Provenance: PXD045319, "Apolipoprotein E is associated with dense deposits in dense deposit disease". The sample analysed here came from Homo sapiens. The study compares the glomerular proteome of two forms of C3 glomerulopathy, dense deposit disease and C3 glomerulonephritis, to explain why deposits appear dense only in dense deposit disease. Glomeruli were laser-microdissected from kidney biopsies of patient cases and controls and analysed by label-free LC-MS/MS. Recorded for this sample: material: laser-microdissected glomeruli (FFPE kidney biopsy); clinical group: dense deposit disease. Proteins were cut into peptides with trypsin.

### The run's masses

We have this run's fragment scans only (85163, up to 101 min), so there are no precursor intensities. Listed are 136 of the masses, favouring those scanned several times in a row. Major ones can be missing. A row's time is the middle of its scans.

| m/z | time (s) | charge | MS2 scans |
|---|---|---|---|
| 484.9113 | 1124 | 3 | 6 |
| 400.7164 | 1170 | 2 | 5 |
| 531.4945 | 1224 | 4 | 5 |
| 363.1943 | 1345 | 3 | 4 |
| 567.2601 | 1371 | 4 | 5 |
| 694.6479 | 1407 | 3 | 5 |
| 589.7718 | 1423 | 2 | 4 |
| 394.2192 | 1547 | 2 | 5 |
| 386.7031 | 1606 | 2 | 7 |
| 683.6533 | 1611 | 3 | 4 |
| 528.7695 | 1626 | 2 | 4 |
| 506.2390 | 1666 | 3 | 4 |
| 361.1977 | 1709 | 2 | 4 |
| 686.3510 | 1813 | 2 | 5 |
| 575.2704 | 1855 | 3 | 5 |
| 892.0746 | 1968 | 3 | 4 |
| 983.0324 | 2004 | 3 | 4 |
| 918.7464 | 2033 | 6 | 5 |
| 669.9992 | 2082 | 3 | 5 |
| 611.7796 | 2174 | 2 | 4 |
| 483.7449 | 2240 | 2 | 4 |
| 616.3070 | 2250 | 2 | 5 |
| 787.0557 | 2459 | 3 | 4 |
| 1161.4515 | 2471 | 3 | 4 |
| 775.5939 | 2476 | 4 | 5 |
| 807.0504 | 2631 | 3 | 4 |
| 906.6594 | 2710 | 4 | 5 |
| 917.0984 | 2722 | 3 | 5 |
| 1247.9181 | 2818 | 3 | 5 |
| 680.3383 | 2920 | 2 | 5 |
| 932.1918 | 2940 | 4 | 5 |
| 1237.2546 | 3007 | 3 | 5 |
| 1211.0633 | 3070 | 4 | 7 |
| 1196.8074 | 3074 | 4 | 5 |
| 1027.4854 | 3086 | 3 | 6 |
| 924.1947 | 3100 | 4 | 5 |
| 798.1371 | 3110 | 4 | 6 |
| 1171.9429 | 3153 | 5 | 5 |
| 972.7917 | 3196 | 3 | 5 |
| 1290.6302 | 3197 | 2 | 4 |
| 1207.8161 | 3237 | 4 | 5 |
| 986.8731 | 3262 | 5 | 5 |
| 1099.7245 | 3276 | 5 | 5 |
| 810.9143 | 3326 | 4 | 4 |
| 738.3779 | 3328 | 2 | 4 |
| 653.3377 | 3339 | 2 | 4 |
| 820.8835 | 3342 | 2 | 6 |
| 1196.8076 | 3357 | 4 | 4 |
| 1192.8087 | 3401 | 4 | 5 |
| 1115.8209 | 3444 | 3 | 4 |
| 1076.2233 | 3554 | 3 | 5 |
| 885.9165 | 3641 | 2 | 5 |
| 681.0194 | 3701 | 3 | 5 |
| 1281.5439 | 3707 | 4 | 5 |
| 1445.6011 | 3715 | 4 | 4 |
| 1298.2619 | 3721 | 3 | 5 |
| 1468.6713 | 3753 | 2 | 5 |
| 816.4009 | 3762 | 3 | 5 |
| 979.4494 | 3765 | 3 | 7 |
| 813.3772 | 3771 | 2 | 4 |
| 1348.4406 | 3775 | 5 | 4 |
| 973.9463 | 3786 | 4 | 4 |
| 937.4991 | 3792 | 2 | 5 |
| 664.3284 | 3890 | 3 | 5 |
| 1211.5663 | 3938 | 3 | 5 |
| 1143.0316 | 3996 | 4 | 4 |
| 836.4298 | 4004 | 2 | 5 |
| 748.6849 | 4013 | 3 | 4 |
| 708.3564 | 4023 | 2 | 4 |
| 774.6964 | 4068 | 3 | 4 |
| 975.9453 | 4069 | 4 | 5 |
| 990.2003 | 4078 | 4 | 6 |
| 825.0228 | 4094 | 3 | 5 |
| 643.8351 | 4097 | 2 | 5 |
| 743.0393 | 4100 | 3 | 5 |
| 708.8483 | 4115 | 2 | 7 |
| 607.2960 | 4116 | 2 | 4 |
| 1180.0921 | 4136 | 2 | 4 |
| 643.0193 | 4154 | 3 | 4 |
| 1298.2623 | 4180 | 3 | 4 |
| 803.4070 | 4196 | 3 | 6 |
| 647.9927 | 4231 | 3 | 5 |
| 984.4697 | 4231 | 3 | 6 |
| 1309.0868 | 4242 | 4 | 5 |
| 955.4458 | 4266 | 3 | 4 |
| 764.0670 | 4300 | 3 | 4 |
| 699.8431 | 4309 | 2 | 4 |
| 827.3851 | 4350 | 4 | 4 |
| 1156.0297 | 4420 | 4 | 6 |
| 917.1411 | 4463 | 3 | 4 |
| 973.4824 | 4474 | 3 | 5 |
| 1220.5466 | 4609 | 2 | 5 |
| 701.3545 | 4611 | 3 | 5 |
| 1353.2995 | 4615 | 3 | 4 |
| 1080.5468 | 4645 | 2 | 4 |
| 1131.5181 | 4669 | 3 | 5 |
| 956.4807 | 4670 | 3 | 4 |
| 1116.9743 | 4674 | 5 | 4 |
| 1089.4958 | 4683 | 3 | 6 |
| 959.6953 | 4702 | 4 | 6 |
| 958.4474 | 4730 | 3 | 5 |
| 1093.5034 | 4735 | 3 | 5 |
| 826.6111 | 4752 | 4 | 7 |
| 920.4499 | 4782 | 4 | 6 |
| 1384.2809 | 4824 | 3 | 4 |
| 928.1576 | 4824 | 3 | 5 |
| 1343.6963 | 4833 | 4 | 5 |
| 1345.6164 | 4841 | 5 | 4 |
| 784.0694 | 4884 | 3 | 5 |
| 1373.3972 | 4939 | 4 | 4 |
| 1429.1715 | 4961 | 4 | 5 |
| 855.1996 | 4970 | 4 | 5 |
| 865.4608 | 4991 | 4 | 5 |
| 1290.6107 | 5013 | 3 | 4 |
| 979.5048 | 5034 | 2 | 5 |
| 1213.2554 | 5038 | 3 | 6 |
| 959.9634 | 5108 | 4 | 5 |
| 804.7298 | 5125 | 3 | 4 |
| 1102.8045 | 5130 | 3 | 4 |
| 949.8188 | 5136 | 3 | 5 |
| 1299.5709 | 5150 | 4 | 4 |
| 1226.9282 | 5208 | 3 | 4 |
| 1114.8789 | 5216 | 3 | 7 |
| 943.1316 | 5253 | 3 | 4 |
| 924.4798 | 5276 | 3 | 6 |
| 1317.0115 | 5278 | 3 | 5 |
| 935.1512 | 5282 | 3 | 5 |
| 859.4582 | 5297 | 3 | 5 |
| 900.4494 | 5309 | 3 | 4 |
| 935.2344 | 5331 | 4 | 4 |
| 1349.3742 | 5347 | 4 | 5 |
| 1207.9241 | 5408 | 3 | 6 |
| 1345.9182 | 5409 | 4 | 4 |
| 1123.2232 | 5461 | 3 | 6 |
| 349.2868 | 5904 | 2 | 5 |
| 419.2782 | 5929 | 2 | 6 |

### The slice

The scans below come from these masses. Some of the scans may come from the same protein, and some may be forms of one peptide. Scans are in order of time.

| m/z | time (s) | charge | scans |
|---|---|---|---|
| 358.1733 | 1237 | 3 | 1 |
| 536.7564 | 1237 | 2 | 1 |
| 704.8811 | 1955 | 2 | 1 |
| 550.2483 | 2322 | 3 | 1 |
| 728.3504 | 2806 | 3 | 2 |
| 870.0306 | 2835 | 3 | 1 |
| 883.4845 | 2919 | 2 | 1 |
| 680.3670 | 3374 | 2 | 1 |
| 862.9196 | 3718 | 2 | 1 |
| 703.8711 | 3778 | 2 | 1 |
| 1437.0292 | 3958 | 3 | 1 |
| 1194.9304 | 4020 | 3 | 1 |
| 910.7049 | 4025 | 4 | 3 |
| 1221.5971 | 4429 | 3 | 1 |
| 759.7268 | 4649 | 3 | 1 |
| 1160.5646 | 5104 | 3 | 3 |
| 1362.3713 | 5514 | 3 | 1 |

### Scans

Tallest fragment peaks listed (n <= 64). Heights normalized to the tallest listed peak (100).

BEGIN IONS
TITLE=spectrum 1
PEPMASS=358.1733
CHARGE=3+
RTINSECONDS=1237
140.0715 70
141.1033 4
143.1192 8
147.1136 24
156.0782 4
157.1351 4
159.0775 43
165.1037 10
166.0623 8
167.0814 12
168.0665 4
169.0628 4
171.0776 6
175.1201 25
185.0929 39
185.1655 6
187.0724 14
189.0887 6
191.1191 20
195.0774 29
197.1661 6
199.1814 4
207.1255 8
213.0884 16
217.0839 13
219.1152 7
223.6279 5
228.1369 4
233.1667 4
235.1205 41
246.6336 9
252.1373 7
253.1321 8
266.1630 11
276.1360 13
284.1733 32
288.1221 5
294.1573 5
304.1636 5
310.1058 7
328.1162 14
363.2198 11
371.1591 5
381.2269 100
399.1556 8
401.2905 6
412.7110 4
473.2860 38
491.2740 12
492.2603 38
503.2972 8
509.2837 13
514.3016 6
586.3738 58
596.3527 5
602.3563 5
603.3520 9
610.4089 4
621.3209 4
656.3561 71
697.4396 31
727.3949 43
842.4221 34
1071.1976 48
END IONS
Possible peptides:
* ETDAFQPHK - 99%
From: Nidogen-1 (NID1, P14543)
Fragment annotation:
147.1136 y1
191.1191 y3²⁺
213.0884 b2-H2O
246.6336 y4-NH3²⁺
266.1630 y2-H2O
284.1733 y2
288.1221 int(TDA)
328.1162 b3-H2O
381.2269 y3
399.1556 b4-H2O
412.7110 y7-H2O²⁺
491.2740 y4-H2O
492.2603 y4-NH3
509.2837 y4
656.3561 y5
727.3949 y6
842.4221 y7

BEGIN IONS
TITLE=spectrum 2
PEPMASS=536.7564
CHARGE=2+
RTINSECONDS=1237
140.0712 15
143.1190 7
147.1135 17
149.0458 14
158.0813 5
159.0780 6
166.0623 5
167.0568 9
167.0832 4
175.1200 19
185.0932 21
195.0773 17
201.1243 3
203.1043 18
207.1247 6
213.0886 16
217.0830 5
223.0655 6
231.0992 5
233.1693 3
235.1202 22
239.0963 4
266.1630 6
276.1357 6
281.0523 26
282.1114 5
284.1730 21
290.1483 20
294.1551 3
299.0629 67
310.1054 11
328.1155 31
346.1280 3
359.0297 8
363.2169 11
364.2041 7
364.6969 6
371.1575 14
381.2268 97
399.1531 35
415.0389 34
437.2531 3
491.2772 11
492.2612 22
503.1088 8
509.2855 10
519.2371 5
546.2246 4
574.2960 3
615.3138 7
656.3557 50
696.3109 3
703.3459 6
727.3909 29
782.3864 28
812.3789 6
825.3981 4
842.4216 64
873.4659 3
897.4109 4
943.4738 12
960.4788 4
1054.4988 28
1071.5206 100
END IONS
The same neutral mass as scan 1, in a different charge state and at about the same time. Shared peaks include scan 1's y1, y2, y3, y4, y5, y6 and y7.
Possible peptides:
* ETDAFQPHK - 99%
From: Nidogen-1 (NID1, P14543)
Fragment annotation:
147.1135 y1
203.1043 a2
207.1247 int(PH-CO)
213.0886 b2-H2O
217.0830 int(TD)
231.0992 b2
235.1202 int(PH)
266.1630 y2-H2O
276.1357 int(FQ)
284.1730 y2
328.1155 b3-H2O
346.1280 b3
363.2169 y3-H2O
364.2041 y6²⁺
381.2268 y3
399.1531 b4-H2O
491.2772 y4-H2O
492.2612 y4-NH3
509.2855 y4
546.2246 b5-H2O
656.3557 y5
727.3909 y6
825.3981 y7-NH3
842.4216 y7
943.4738 y8

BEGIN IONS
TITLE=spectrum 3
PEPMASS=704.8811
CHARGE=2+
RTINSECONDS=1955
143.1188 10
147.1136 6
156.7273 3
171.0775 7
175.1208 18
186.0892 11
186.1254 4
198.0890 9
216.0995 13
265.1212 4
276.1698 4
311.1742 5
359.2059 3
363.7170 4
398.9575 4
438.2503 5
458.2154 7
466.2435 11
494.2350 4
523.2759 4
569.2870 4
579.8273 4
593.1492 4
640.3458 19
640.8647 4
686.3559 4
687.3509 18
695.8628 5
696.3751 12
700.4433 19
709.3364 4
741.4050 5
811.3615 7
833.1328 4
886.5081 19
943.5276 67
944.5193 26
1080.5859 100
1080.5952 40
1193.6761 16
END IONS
Possible peptides:
* [Carbamidomethyl]-ASLHGGEPTTIIR - 65%
* anything else - 35%
From: Nidogen-1 (NID1, P14543), if the peptide is right
Fragment annotation:
175.1208 y1
198.0890 b2-H2O
216.0995 b2
311.1742 b3-H2O
438.2503 a4
466.2435 b4
523.2759 b5
640.8647 y12²⁺
696.3751 precursor-NH3²⁺
700.4433 y6
709.3364 b7
886.5081 y8
943.5276 y9
1080.5859 y10
1193.6761 y11

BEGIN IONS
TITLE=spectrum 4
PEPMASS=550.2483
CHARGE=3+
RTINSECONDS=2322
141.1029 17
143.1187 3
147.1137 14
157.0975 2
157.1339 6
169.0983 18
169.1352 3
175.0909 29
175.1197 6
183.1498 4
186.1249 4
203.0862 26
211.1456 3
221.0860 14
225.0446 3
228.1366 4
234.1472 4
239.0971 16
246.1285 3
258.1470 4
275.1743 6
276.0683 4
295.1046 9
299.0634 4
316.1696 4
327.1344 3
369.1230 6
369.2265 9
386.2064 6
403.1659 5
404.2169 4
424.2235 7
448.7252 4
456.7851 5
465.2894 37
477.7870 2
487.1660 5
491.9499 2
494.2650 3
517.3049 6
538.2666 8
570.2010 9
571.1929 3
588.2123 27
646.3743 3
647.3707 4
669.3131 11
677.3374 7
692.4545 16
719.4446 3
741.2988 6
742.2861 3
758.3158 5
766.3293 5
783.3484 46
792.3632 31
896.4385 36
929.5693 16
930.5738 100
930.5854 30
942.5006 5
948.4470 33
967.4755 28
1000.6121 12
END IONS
Possible peptides:
* C[Carbamidomethyl]PDNTLGVDC[Carbamidomethyl]IEQK - 99%
From: Nidogen-1 (NID1, P14543)
Fragment annotation:
147.1137 y1
258.1470 y2-NH3
275.1743 y2
327.1344 int(PDN)
386.2064 y3-H2O
403.1659 int(C[Carbamidomethyl]IE)
404.2169 y3
487.1660 b4
517.3049 y4
570.2010 b5-H2O
571.1929 b5-NH3
588.2123 b5
677.3374 y5
741.2988 b7-NH3
758.3158 b7
792.3632 y6
948.4470 y8

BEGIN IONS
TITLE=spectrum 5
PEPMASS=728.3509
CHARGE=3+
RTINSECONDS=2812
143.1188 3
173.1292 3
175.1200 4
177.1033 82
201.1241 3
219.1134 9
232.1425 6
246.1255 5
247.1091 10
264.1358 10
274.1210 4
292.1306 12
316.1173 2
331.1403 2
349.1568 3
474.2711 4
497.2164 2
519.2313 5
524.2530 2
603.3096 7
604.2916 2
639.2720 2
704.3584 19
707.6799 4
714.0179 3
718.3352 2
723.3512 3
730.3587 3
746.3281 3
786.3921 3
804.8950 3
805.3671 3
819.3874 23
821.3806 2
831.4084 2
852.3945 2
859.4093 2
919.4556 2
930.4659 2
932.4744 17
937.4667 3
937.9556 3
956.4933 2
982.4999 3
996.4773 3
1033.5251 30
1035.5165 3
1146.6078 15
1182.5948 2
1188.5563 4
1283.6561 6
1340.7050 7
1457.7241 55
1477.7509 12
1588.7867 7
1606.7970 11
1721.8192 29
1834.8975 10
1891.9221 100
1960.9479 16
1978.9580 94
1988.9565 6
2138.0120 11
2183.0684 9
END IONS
Possible peptides:
* [Carbamidomethyl]-FSGIDEHGHLTIDTELEGR - 85%
* anything else - 15%
From: Nidogen-1 (NID1, P14543)
Fragment annotation:
175.1200 y1
177.1033 a1
232.1425 y2
264.1358 a2
274.1210 b2-H2O
292.1306 b2
331.1403 b3-H2O
349.1568 b3
474.2711 y4
519.2313 b9²⁺
603.3096 y5
704.3584 y6
819.3874 y7
852.3945 y15-H2O²⁺
932.4744 y8
937.4667 y17-H2O²⁺
937.9556 y17-NH3²⁺
1033.5251 y9
1146.6078 y10
1283.6561 y11
1340.7050 y12
1477.7509 y13
1588.7867 y14-H2O
1606.7970 y14
1721.8192 y15
1834.8975 y16
1891.9221 y17
1960.9479 y18-H2O
1978.9580 y18

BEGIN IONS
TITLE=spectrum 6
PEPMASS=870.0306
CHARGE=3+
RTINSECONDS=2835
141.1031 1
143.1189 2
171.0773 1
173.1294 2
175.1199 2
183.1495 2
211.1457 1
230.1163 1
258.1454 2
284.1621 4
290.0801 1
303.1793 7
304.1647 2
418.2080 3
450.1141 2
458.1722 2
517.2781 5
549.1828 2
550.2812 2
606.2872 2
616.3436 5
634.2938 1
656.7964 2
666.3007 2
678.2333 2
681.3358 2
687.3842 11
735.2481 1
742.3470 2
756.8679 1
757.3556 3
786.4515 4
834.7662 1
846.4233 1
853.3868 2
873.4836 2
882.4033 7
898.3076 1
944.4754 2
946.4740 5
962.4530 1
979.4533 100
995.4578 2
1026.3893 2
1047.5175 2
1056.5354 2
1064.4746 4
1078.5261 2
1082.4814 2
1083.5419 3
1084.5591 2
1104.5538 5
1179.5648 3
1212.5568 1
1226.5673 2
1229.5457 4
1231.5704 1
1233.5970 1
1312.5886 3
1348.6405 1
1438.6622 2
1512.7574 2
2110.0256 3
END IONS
Possible peptides:
* C[Carbamidomethyl]EC[Carbamidomethyl]VEGYQFSDEGTC[Carbamidomethyl]VAVVDQR - 99%
From: Nidogen-1 (NID1, P14543)
Fragment annotation:
175.1199 y1
290.0801 b2
303.1793 y2
418.2080 y3
450.1141 b3
517.2781 y4
549.1828 b4
616.3436 y5
666.3007 y12-NH3²⁺
678.2333 b5
687.3842 y6
735.2481 b6
786.4515 y7
898.3076 b7
946.4740 y8
1047.5175 y9
1104.5538 y10
1233.5970 y11
1348.6405 y12

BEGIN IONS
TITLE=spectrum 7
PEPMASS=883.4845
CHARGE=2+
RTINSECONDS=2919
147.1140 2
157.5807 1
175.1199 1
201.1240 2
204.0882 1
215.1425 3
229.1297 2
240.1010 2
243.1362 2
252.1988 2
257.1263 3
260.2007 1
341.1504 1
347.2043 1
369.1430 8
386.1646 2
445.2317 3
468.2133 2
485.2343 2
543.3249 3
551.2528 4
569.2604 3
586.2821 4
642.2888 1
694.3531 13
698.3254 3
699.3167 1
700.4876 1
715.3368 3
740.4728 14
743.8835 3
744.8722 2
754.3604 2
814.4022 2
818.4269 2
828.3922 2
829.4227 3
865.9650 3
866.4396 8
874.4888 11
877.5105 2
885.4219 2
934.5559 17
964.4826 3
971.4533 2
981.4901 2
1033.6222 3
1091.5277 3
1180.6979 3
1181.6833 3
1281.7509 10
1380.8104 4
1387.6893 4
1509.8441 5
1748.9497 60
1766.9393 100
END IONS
Possible peptides:
* [Carbamidomethyl]-QAEVTFVGHPGNLVIK - 45%
* anything else - 55%
From: Nidogen-1 (NID1, P14543), if the peptide is right
Fragment annotation:
147.1140 y1
229.1297 a2
240.1010 b2-NH3
257.1263 b2
260.2007 y2
369.1430 b3-NH3
386.1646 b3
468.2133 b4-NH3
485.2343 b4
569.2604 b5-NH3
586.2821 b5
715.3368 b6-H2O
740.4728 y7
744.8722 b14-H2O²⁺
814.4022 b7-H2O
874.4888 precursor-H2O²⁺
877.5105 y8
934.5559 y9
1033.6222 y10
1180.6979 y11
1281.7509 y12
1380.8104 y13
1509.8441 y14

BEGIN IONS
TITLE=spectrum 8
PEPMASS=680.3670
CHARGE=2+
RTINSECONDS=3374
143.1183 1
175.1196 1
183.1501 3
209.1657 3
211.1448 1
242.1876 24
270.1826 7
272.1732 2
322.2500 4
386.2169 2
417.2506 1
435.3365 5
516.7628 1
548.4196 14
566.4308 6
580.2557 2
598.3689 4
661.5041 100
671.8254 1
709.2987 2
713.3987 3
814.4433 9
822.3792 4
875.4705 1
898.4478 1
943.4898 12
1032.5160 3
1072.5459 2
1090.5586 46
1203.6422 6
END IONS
Possible peptides:
* [Carbamidomethyl]-VLFETDLVNPR - 80%
* anything else - 20%
From: Nidogen-1 (NID1, P14543), if the peptide is right
Fragment annotation:
175.1196 y1
242.1876 a2
270.1826 b2
272.1732 y2
386.2169 y3
417.2506 b3
598.3689 y5
713.3987 y6
814.4433 y7
943.4898 y8
1072.5459 y9-H2O
1090.5586 y9
1203.6422 y10

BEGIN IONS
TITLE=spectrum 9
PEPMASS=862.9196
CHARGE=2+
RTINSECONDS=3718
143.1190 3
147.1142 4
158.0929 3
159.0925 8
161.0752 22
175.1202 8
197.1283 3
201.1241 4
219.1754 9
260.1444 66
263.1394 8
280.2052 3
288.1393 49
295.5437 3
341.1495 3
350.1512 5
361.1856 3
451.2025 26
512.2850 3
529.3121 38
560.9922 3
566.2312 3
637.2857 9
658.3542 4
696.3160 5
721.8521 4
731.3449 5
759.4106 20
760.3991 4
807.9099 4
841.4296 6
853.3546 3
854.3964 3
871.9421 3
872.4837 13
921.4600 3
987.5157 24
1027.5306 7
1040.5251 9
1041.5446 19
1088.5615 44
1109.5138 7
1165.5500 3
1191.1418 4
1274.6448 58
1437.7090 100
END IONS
Possible peptides:
* [Carbamidomethyl]-MVYWTDITEPSIGR - 60%
* M[Carbamidomethyl]VYWTDITEPSIGR - 5%
* anything else - 35%
Too few site-determining ions to place the modification firmly.
From: Nidogen-1 (NID1, P14543), if the peptide is right
Fragment annotation, assuming the first:
158.0929 y1-NH3
159.0925 imm(W)
161.0752 a1
175.1202 y1
201.1241 int(SI)
260.1444 a2
263.1394 int(VY)
288.1393 b2
350.1512 int(YW)
451.2025 b3
512.2850 y5-NH3
529.3121 y5
566.2312 int(YWTD)
637.2857 b4
658.3542 y6
759.4106 y7
853.3546 b6
872.4837 y8
987.5157 y9
1088.5615 y10
1274.6448 y11
1437.7090 y12

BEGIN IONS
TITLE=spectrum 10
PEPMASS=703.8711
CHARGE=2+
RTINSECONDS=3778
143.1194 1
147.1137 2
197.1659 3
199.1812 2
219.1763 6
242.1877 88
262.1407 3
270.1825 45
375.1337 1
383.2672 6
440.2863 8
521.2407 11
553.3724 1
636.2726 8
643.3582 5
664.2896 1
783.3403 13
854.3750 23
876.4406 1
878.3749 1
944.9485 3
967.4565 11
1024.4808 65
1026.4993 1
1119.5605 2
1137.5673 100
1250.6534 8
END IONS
Possible peptides:
* [Carbamidomethyl]-VIIGLAFDC[Carbamidomethyl]VDK - 80%
* anything else - 20%
From: Nidogen-1 (NID1, P14543), if the peptide is right
Fragment annotation:
147.1137 y1
242.1877 a2
262.1407 y2
270.1825 b2
375.1337 int(DC[Carbamidomethyl]V)
383.2672 b3
440.2863 b4
521.2407 y4
553.3724 b5
636.2726 y5
783.3403 y6
854.3750 y7
967.4565 y8
1024.4808 y9
1119.5605 y10-H2O
1137.5673 y10
1250.6534 y11

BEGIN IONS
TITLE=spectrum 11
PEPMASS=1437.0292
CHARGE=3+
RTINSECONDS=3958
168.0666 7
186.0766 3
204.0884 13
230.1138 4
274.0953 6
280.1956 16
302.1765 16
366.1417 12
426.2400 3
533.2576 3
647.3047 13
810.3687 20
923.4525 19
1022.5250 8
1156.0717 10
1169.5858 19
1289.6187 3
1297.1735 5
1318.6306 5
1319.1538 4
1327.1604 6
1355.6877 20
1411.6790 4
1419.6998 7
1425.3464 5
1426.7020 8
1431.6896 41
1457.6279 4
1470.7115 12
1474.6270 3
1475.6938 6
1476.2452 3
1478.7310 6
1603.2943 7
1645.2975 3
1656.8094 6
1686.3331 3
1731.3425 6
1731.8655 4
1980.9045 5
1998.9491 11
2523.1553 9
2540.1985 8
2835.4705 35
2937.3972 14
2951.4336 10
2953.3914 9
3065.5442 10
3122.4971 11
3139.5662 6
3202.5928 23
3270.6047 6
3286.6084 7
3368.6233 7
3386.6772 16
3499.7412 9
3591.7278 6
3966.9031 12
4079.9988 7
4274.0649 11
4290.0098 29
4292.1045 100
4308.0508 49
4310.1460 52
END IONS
Possible peptides:
* QTITFQEC[Carbamidomethyl]VHDDSRPALPSTQQLSVDSVFVLYNQEEK - 90%
From: Nidogen-1 (NID1, P14543)
Fragment annotation:
230.1138 b2
426.2400 b4-H2O
533.2576 y4
647.3047 y5
810.3687 y6
923.4525 y7
1022.5250 y8
1156.0717 y20²⁺
1169.5858 y9
1318.6306 b23-NH3²⁺
1327.1604 b23²⁺
1355.6877 y11
1411.6790 b25-NH3²⁺
1457.6279 b12-NH3
1470.7115 y12
1474.6270 b12
1656.8094 y14
1731.3425 y30²⁺
1980.9045 b17-H2O
1998.9491 b17
2523.1553 b22-NH3
2540.1985 b22
2835.4705 y25
2937.3972 b26-NH3
3065.5442 y27
3122.4971 b28-H2O
3202.5928 y28
3270.6047 b29-NH3
3368.6233 b30-H2O
3386.6772 b30
3499.7412 b31
3966.9031 y34
4079.9988 y35

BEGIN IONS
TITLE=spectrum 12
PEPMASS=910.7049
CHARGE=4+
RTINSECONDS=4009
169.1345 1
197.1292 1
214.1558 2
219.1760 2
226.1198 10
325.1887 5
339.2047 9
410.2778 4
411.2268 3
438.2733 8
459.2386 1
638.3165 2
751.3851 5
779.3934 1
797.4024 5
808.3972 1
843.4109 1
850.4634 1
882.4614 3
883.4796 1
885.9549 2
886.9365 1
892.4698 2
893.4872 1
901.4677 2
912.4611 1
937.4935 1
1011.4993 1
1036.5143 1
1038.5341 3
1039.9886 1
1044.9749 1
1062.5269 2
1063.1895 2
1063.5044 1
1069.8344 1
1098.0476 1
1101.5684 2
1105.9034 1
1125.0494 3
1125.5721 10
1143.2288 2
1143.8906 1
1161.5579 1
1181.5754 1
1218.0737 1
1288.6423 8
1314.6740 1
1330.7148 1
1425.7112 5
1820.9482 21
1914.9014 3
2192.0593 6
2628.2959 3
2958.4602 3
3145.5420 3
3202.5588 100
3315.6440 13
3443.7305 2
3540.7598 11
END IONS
Possible peptides:
* VPQIPFGSSVH[Carbamidomethyl]IEPYTELYHYSTSVITSSSTR - 25%
* anything else - 75%
From: Nidogen-1 (NID1, P14543), if the peptide is right
Fragment annotation:
169.1345 a2
197.1292 b2
226.1198 int(PQ)
325.1887 b3
339.2047 int(PQI)
410.2778 a4
438.2733 b4
638.3165 y6
751.3851 y7
850.4634 y8
937.4935 y9
1038.5341 y10
1105.9034 y29³⁺
1125.5721 y11
1288.6423 y12
1425.7112 y13
1914.9014 y17-NH3
2192.0593 y19
2628.2959 y22
2958.4602 y26
3202.5588 y28
3315.6440 y29
3443.7305 y30
3540.7598 y31

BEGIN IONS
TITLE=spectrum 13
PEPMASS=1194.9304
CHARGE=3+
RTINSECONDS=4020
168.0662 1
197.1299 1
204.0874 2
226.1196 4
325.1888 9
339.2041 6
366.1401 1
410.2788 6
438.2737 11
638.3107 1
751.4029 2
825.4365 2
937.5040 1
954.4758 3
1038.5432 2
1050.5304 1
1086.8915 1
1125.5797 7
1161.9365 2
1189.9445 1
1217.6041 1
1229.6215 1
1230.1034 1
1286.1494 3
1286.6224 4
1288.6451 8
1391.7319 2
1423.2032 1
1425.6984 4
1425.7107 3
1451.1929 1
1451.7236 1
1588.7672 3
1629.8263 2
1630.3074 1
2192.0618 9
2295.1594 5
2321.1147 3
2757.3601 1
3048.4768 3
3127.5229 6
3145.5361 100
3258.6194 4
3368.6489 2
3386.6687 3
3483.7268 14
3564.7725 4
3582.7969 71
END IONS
Possible peptides:
* VPQIPFGSSVHIEPYTELYHYSTSVITSSSTR - 99%
From: Nidogen-1 (NID1, P14543)
Fragment annotation:
197.1299 b2
226.1196 int(PQ)
325.1888 b3
339.2041 int(PQI)
410.2788 a4
438.2737 b4
638.3107 y6
751.4029 y7
937.5040 y9
1038.5432 y10
1125.5797 y11
1217.6041 y21²⁺
1229.6215 b21²⁺
1288.6451 y12
1391.7319 b13
1425.6984 y13
1451.1929 y26²⁺
1588.7672 y14
1629.8263 y29²⁺
2192.0618 y19
2295.1594 b20
2321.1147 y20
2757.3601 y24
3048.4768 y27
3127.5229 y28-H2O
3145.5361 y28
3258.6194 y29
3368.6489 y30-H2O
3386.6687 y30
3483.7268 y31
3582.7969 precursor

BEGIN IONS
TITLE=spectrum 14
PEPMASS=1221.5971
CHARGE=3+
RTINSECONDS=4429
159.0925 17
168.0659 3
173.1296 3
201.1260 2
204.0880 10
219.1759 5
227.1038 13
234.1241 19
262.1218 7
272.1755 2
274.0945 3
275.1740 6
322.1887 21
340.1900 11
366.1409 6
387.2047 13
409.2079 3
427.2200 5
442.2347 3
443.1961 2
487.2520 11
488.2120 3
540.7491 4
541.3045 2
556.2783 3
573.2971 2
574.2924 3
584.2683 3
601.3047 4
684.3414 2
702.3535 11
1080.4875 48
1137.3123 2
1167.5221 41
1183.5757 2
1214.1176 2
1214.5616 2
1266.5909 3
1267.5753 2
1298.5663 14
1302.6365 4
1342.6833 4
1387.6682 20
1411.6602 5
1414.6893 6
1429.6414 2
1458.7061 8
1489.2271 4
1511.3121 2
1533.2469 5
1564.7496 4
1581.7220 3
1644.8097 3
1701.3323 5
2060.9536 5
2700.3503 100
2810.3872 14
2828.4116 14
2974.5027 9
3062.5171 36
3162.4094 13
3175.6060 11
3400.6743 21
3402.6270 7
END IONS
Possible peptides:
* [Carbamidomethyl]-GFPEISFQPSSAVVVTWESVAPYQGPSRDPDQK - 25%
* anything else - 75%
From: Nidogen-1 (NID1, P14543), if the peptide is right
Fragment annotation:
159.0925 imm(W)
173.1296 int(IS-CO)
201.1260 int(IS)
227.1038 int(PE)
234.1241 a2
262.1218 b2
275.1740 y2
340.1900 int(PEI)
387.2047 int(VTW)
427.2200 int(PEIS)
442.2347 int(PSSAV)
487.2520 y4
488.2120 b4
541.3045 int(PSSAVV)
574.2924 int(PEISF)
584.2683 y5-H2O
601.3047 b5
702.3535 int(PEISFQ)
1387.6682 y12
1414.6893 y26²⁺
1458.7061 y13
1644.8097 y15
1701.3323 y31²⁺
2060.9536 y18
2700.3503 y25
2810.3872 y26-H2O
2828.4116 y26
3062.5171 y28
3175.6060 y29

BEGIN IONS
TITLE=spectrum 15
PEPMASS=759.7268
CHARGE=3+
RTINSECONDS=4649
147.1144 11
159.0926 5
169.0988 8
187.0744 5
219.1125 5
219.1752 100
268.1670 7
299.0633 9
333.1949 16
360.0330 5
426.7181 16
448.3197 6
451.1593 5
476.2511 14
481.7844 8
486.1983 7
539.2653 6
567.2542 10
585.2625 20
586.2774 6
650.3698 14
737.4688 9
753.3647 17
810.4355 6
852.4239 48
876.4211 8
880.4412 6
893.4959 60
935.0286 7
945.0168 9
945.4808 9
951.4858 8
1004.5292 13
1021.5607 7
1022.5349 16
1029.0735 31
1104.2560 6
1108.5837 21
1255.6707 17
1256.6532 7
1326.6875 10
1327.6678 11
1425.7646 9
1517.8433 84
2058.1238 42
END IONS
Possible peptides:
* ENNQVPAVVAFSQGSVGFLWK - 99%
From: Nidogen-1 (NID1, P14543)
Fragment annotation:
147.1144 y1
159.0926 imm(W)
169.0988 int(PA)
219.1125 int(AF)
268.1670 int(VPA)
333.1949 y2
486.1983 b4
567.2542 b5-H2O
585.2625 b5
650.3698 y5
753.3647 b7
852.4239 b8
893.4959 y8
951.4858 b9
1004.5292 b10-H2O
1021.5607 y9
1022.5349 b10
1108.5837 y10
1255.6707 y11
1256.6532 b12
1326.6875 y12
1425.7646 y13

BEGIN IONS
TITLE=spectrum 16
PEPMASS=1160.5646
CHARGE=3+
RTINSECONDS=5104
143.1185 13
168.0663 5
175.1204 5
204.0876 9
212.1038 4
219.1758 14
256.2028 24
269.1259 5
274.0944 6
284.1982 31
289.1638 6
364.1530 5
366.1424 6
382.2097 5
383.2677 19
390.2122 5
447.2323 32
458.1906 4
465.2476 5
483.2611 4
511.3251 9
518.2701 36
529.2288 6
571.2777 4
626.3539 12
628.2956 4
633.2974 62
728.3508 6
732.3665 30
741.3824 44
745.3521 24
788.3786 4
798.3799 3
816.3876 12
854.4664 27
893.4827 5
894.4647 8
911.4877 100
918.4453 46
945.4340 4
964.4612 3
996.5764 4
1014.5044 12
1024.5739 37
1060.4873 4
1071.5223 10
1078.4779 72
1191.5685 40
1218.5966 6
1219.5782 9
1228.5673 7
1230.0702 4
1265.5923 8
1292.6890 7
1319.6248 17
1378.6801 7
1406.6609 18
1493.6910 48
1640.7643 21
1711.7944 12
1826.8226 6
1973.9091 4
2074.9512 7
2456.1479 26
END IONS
Possible peptides:
* [Carbamidomethyl]-ILVQDDLGLPNGLTFDAFSSQLC[Carbamidomethyl]WVDAGTNR - 65%
* anything else - 35%
From: Nidogen-1 (NID1, P14543), if the peptide is right
Fragment annotation:
143.1185 a1
175.1204 y1
212.1038 int(PN)
256.2028 a2
269.1259 int(PNG)
284.1982 b2
289.1638 y2
364.1530 int(TFD)
382.2097 int(GLPN)
383.2677 b3
390.2122 y3
447.2323 y4
458.1906 int(VQDD)
483.2611 int(PNGLT)
511.3251 b4
518.2701 y5
626.3539 b5
633.2974 y6
732.3665 y7
741.3824 b6
854.4664 b7
893.4827 b8-H2O
894.4647 b8-NH3
911.4877 b8
918.4453 y8
996.5764 a9
1024.5739 b9
1078.4779 y9
1191.5685 y10
1219.5782 y22-H2O²⁺
1228.5673 y22²⁺
1292.6890 b12
1319.6248 y11
1406.6609 y12
1493.6910 y13
1640.7643 y14
1711.7944 y15
1826.8226 y16
1973.9091 y17
2074.9512 y18
2456.1479 y22

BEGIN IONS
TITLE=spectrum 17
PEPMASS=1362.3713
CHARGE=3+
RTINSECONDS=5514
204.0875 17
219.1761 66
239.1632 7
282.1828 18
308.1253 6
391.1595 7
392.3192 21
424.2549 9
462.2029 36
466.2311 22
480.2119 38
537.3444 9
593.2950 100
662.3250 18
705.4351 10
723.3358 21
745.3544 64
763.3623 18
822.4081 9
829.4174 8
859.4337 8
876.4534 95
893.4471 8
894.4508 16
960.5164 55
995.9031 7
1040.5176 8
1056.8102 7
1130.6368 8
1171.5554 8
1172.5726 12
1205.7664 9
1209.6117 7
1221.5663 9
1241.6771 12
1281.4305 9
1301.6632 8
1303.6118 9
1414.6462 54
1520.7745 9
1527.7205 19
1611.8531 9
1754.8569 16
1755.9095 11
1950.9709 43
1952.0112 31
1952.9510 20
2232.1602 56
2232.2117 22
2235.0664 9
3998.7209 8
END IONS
Possible peptides:
* [Carbamidomethyl]-SYTAISTIPETVGYSLLPLAPVGGIIGWMFAVEQDGFK - 40%
* anything else - 60%
From: Nidogen-1 (NID1, P14543), if the peptide is right
Fragment annotation:
282.1828 int(PLA)
308.1253 b2
391.1595 b3-H2O
424.2549 int(PVGGI)
462.2029 b4-H2O
466.2311 y4
480.2119 b4
537.3444 int(PVGGII)
593.2950 b5
662.3250 b6-H2O
723.3358 y6
763.3623 b7-H2O
822.4081 y7
876.4534 b8-H2O
893.4471 y8
894.4508 b8
1040.5176 y9
1171.5554 y10
1414.6462 y12
1527.7205 y13
1754.8569 y16
1950.9709 b18
2232.1602 b21

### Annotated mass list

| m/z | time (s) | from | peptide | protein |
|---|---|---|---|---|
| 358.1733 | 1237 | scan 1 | ETDAFQPHK | NID1 |
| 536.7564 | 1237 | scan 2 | ETDAFQPHK | NID1 |
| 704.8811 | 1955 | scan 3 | [Carbamidomethyl]-ASLHGGEPTTIIR (uncertain) | NID1, if the peptide is right |
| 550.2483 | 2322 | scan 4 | C[Carbamidomethyl]PDNTLGVDC[Carbamidomethyl]IEQK | NID1 |
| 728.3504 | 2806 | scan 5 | [Carbamidomethyl]-FSGIDEHGHLTIDTELEGR | NID1 |
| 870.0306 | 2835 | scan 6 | C[Carbamidomethyl]EC[Carbamidomethyl]VEGYQFSDEGTC[Carbamidomethyl]VAVVDQR | NID1 |
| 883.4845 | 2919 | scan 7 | [Carbamidomethyl]-QAEVTFVGHPGNLVIK (only a guess) | NID1, if the peptide is right |
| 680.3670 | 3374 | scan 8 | [Carbamidomethyl]-VLFETDLVNPR (uncertain) | NID1, if the peptide is right |
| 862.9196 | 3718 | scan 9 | [Carbamidomethyl]-MVYWTDITEPSIGR (uncertain) | NID1, if the peptide is right |
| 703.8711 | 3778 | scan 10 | [Carbamidomethyl]-VIIGLAFDC[Carbamidomethyl]VDK (uncertain) | NID1, if the peptide is right |
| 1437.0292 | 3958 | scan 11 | QTITFQEC[Carbamidomethyl]VHDDSRPALPSTQQLSVDSVFVLYNQEEK | NID1 |
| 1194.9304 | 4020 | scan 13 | VPQIPFGSSVHIEPYTELYHYSTSVITSSSTR | NID1 |
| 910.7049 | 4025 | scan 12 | VPQIPFGSSVH[Carbamidomethyl]IEPYTELYHYSTSVITSSSTR (only a guess) | NID1, if the peptide is right |
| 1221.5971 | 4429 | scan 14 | [Carbamidomethyl]-GFPEISFQPSSAVVVTWESVAPYQGPSRDPDQK (only a guess) | NID1, if the peptide is right |
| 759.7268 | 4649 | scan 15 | ENNQVPAVVAFSQGSVGFLWK | NID1 |
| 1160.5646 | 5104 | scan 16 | [Carbamidomethyl]-ILVQDDLGLPNGLTFDAFSSQLC[Carbamidomethyl]WVDAGTNR (uncertain) | NID1, if the peptide is right |
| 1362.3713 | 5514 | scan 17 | [Carbamidomethyl]-SYTAISTIPETVGYSLLPLAPVGGIIGWMFAVEQDGFK (only a guess) | NID1, if the peptide is right |

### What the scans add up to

- Scans 1, 2, 4, 5, 6, 11, 13 and 15: 7 peptides of Nidogen-1 (NID1, P14543). These scans cover residues 211-231, 537-587, 611-647, 736-757, 1183-1191 and 1234-1247 of its 1247 residues. Scans 3, 7, 8, 9, 10, 12, 14, 16 and 17 may belong here too.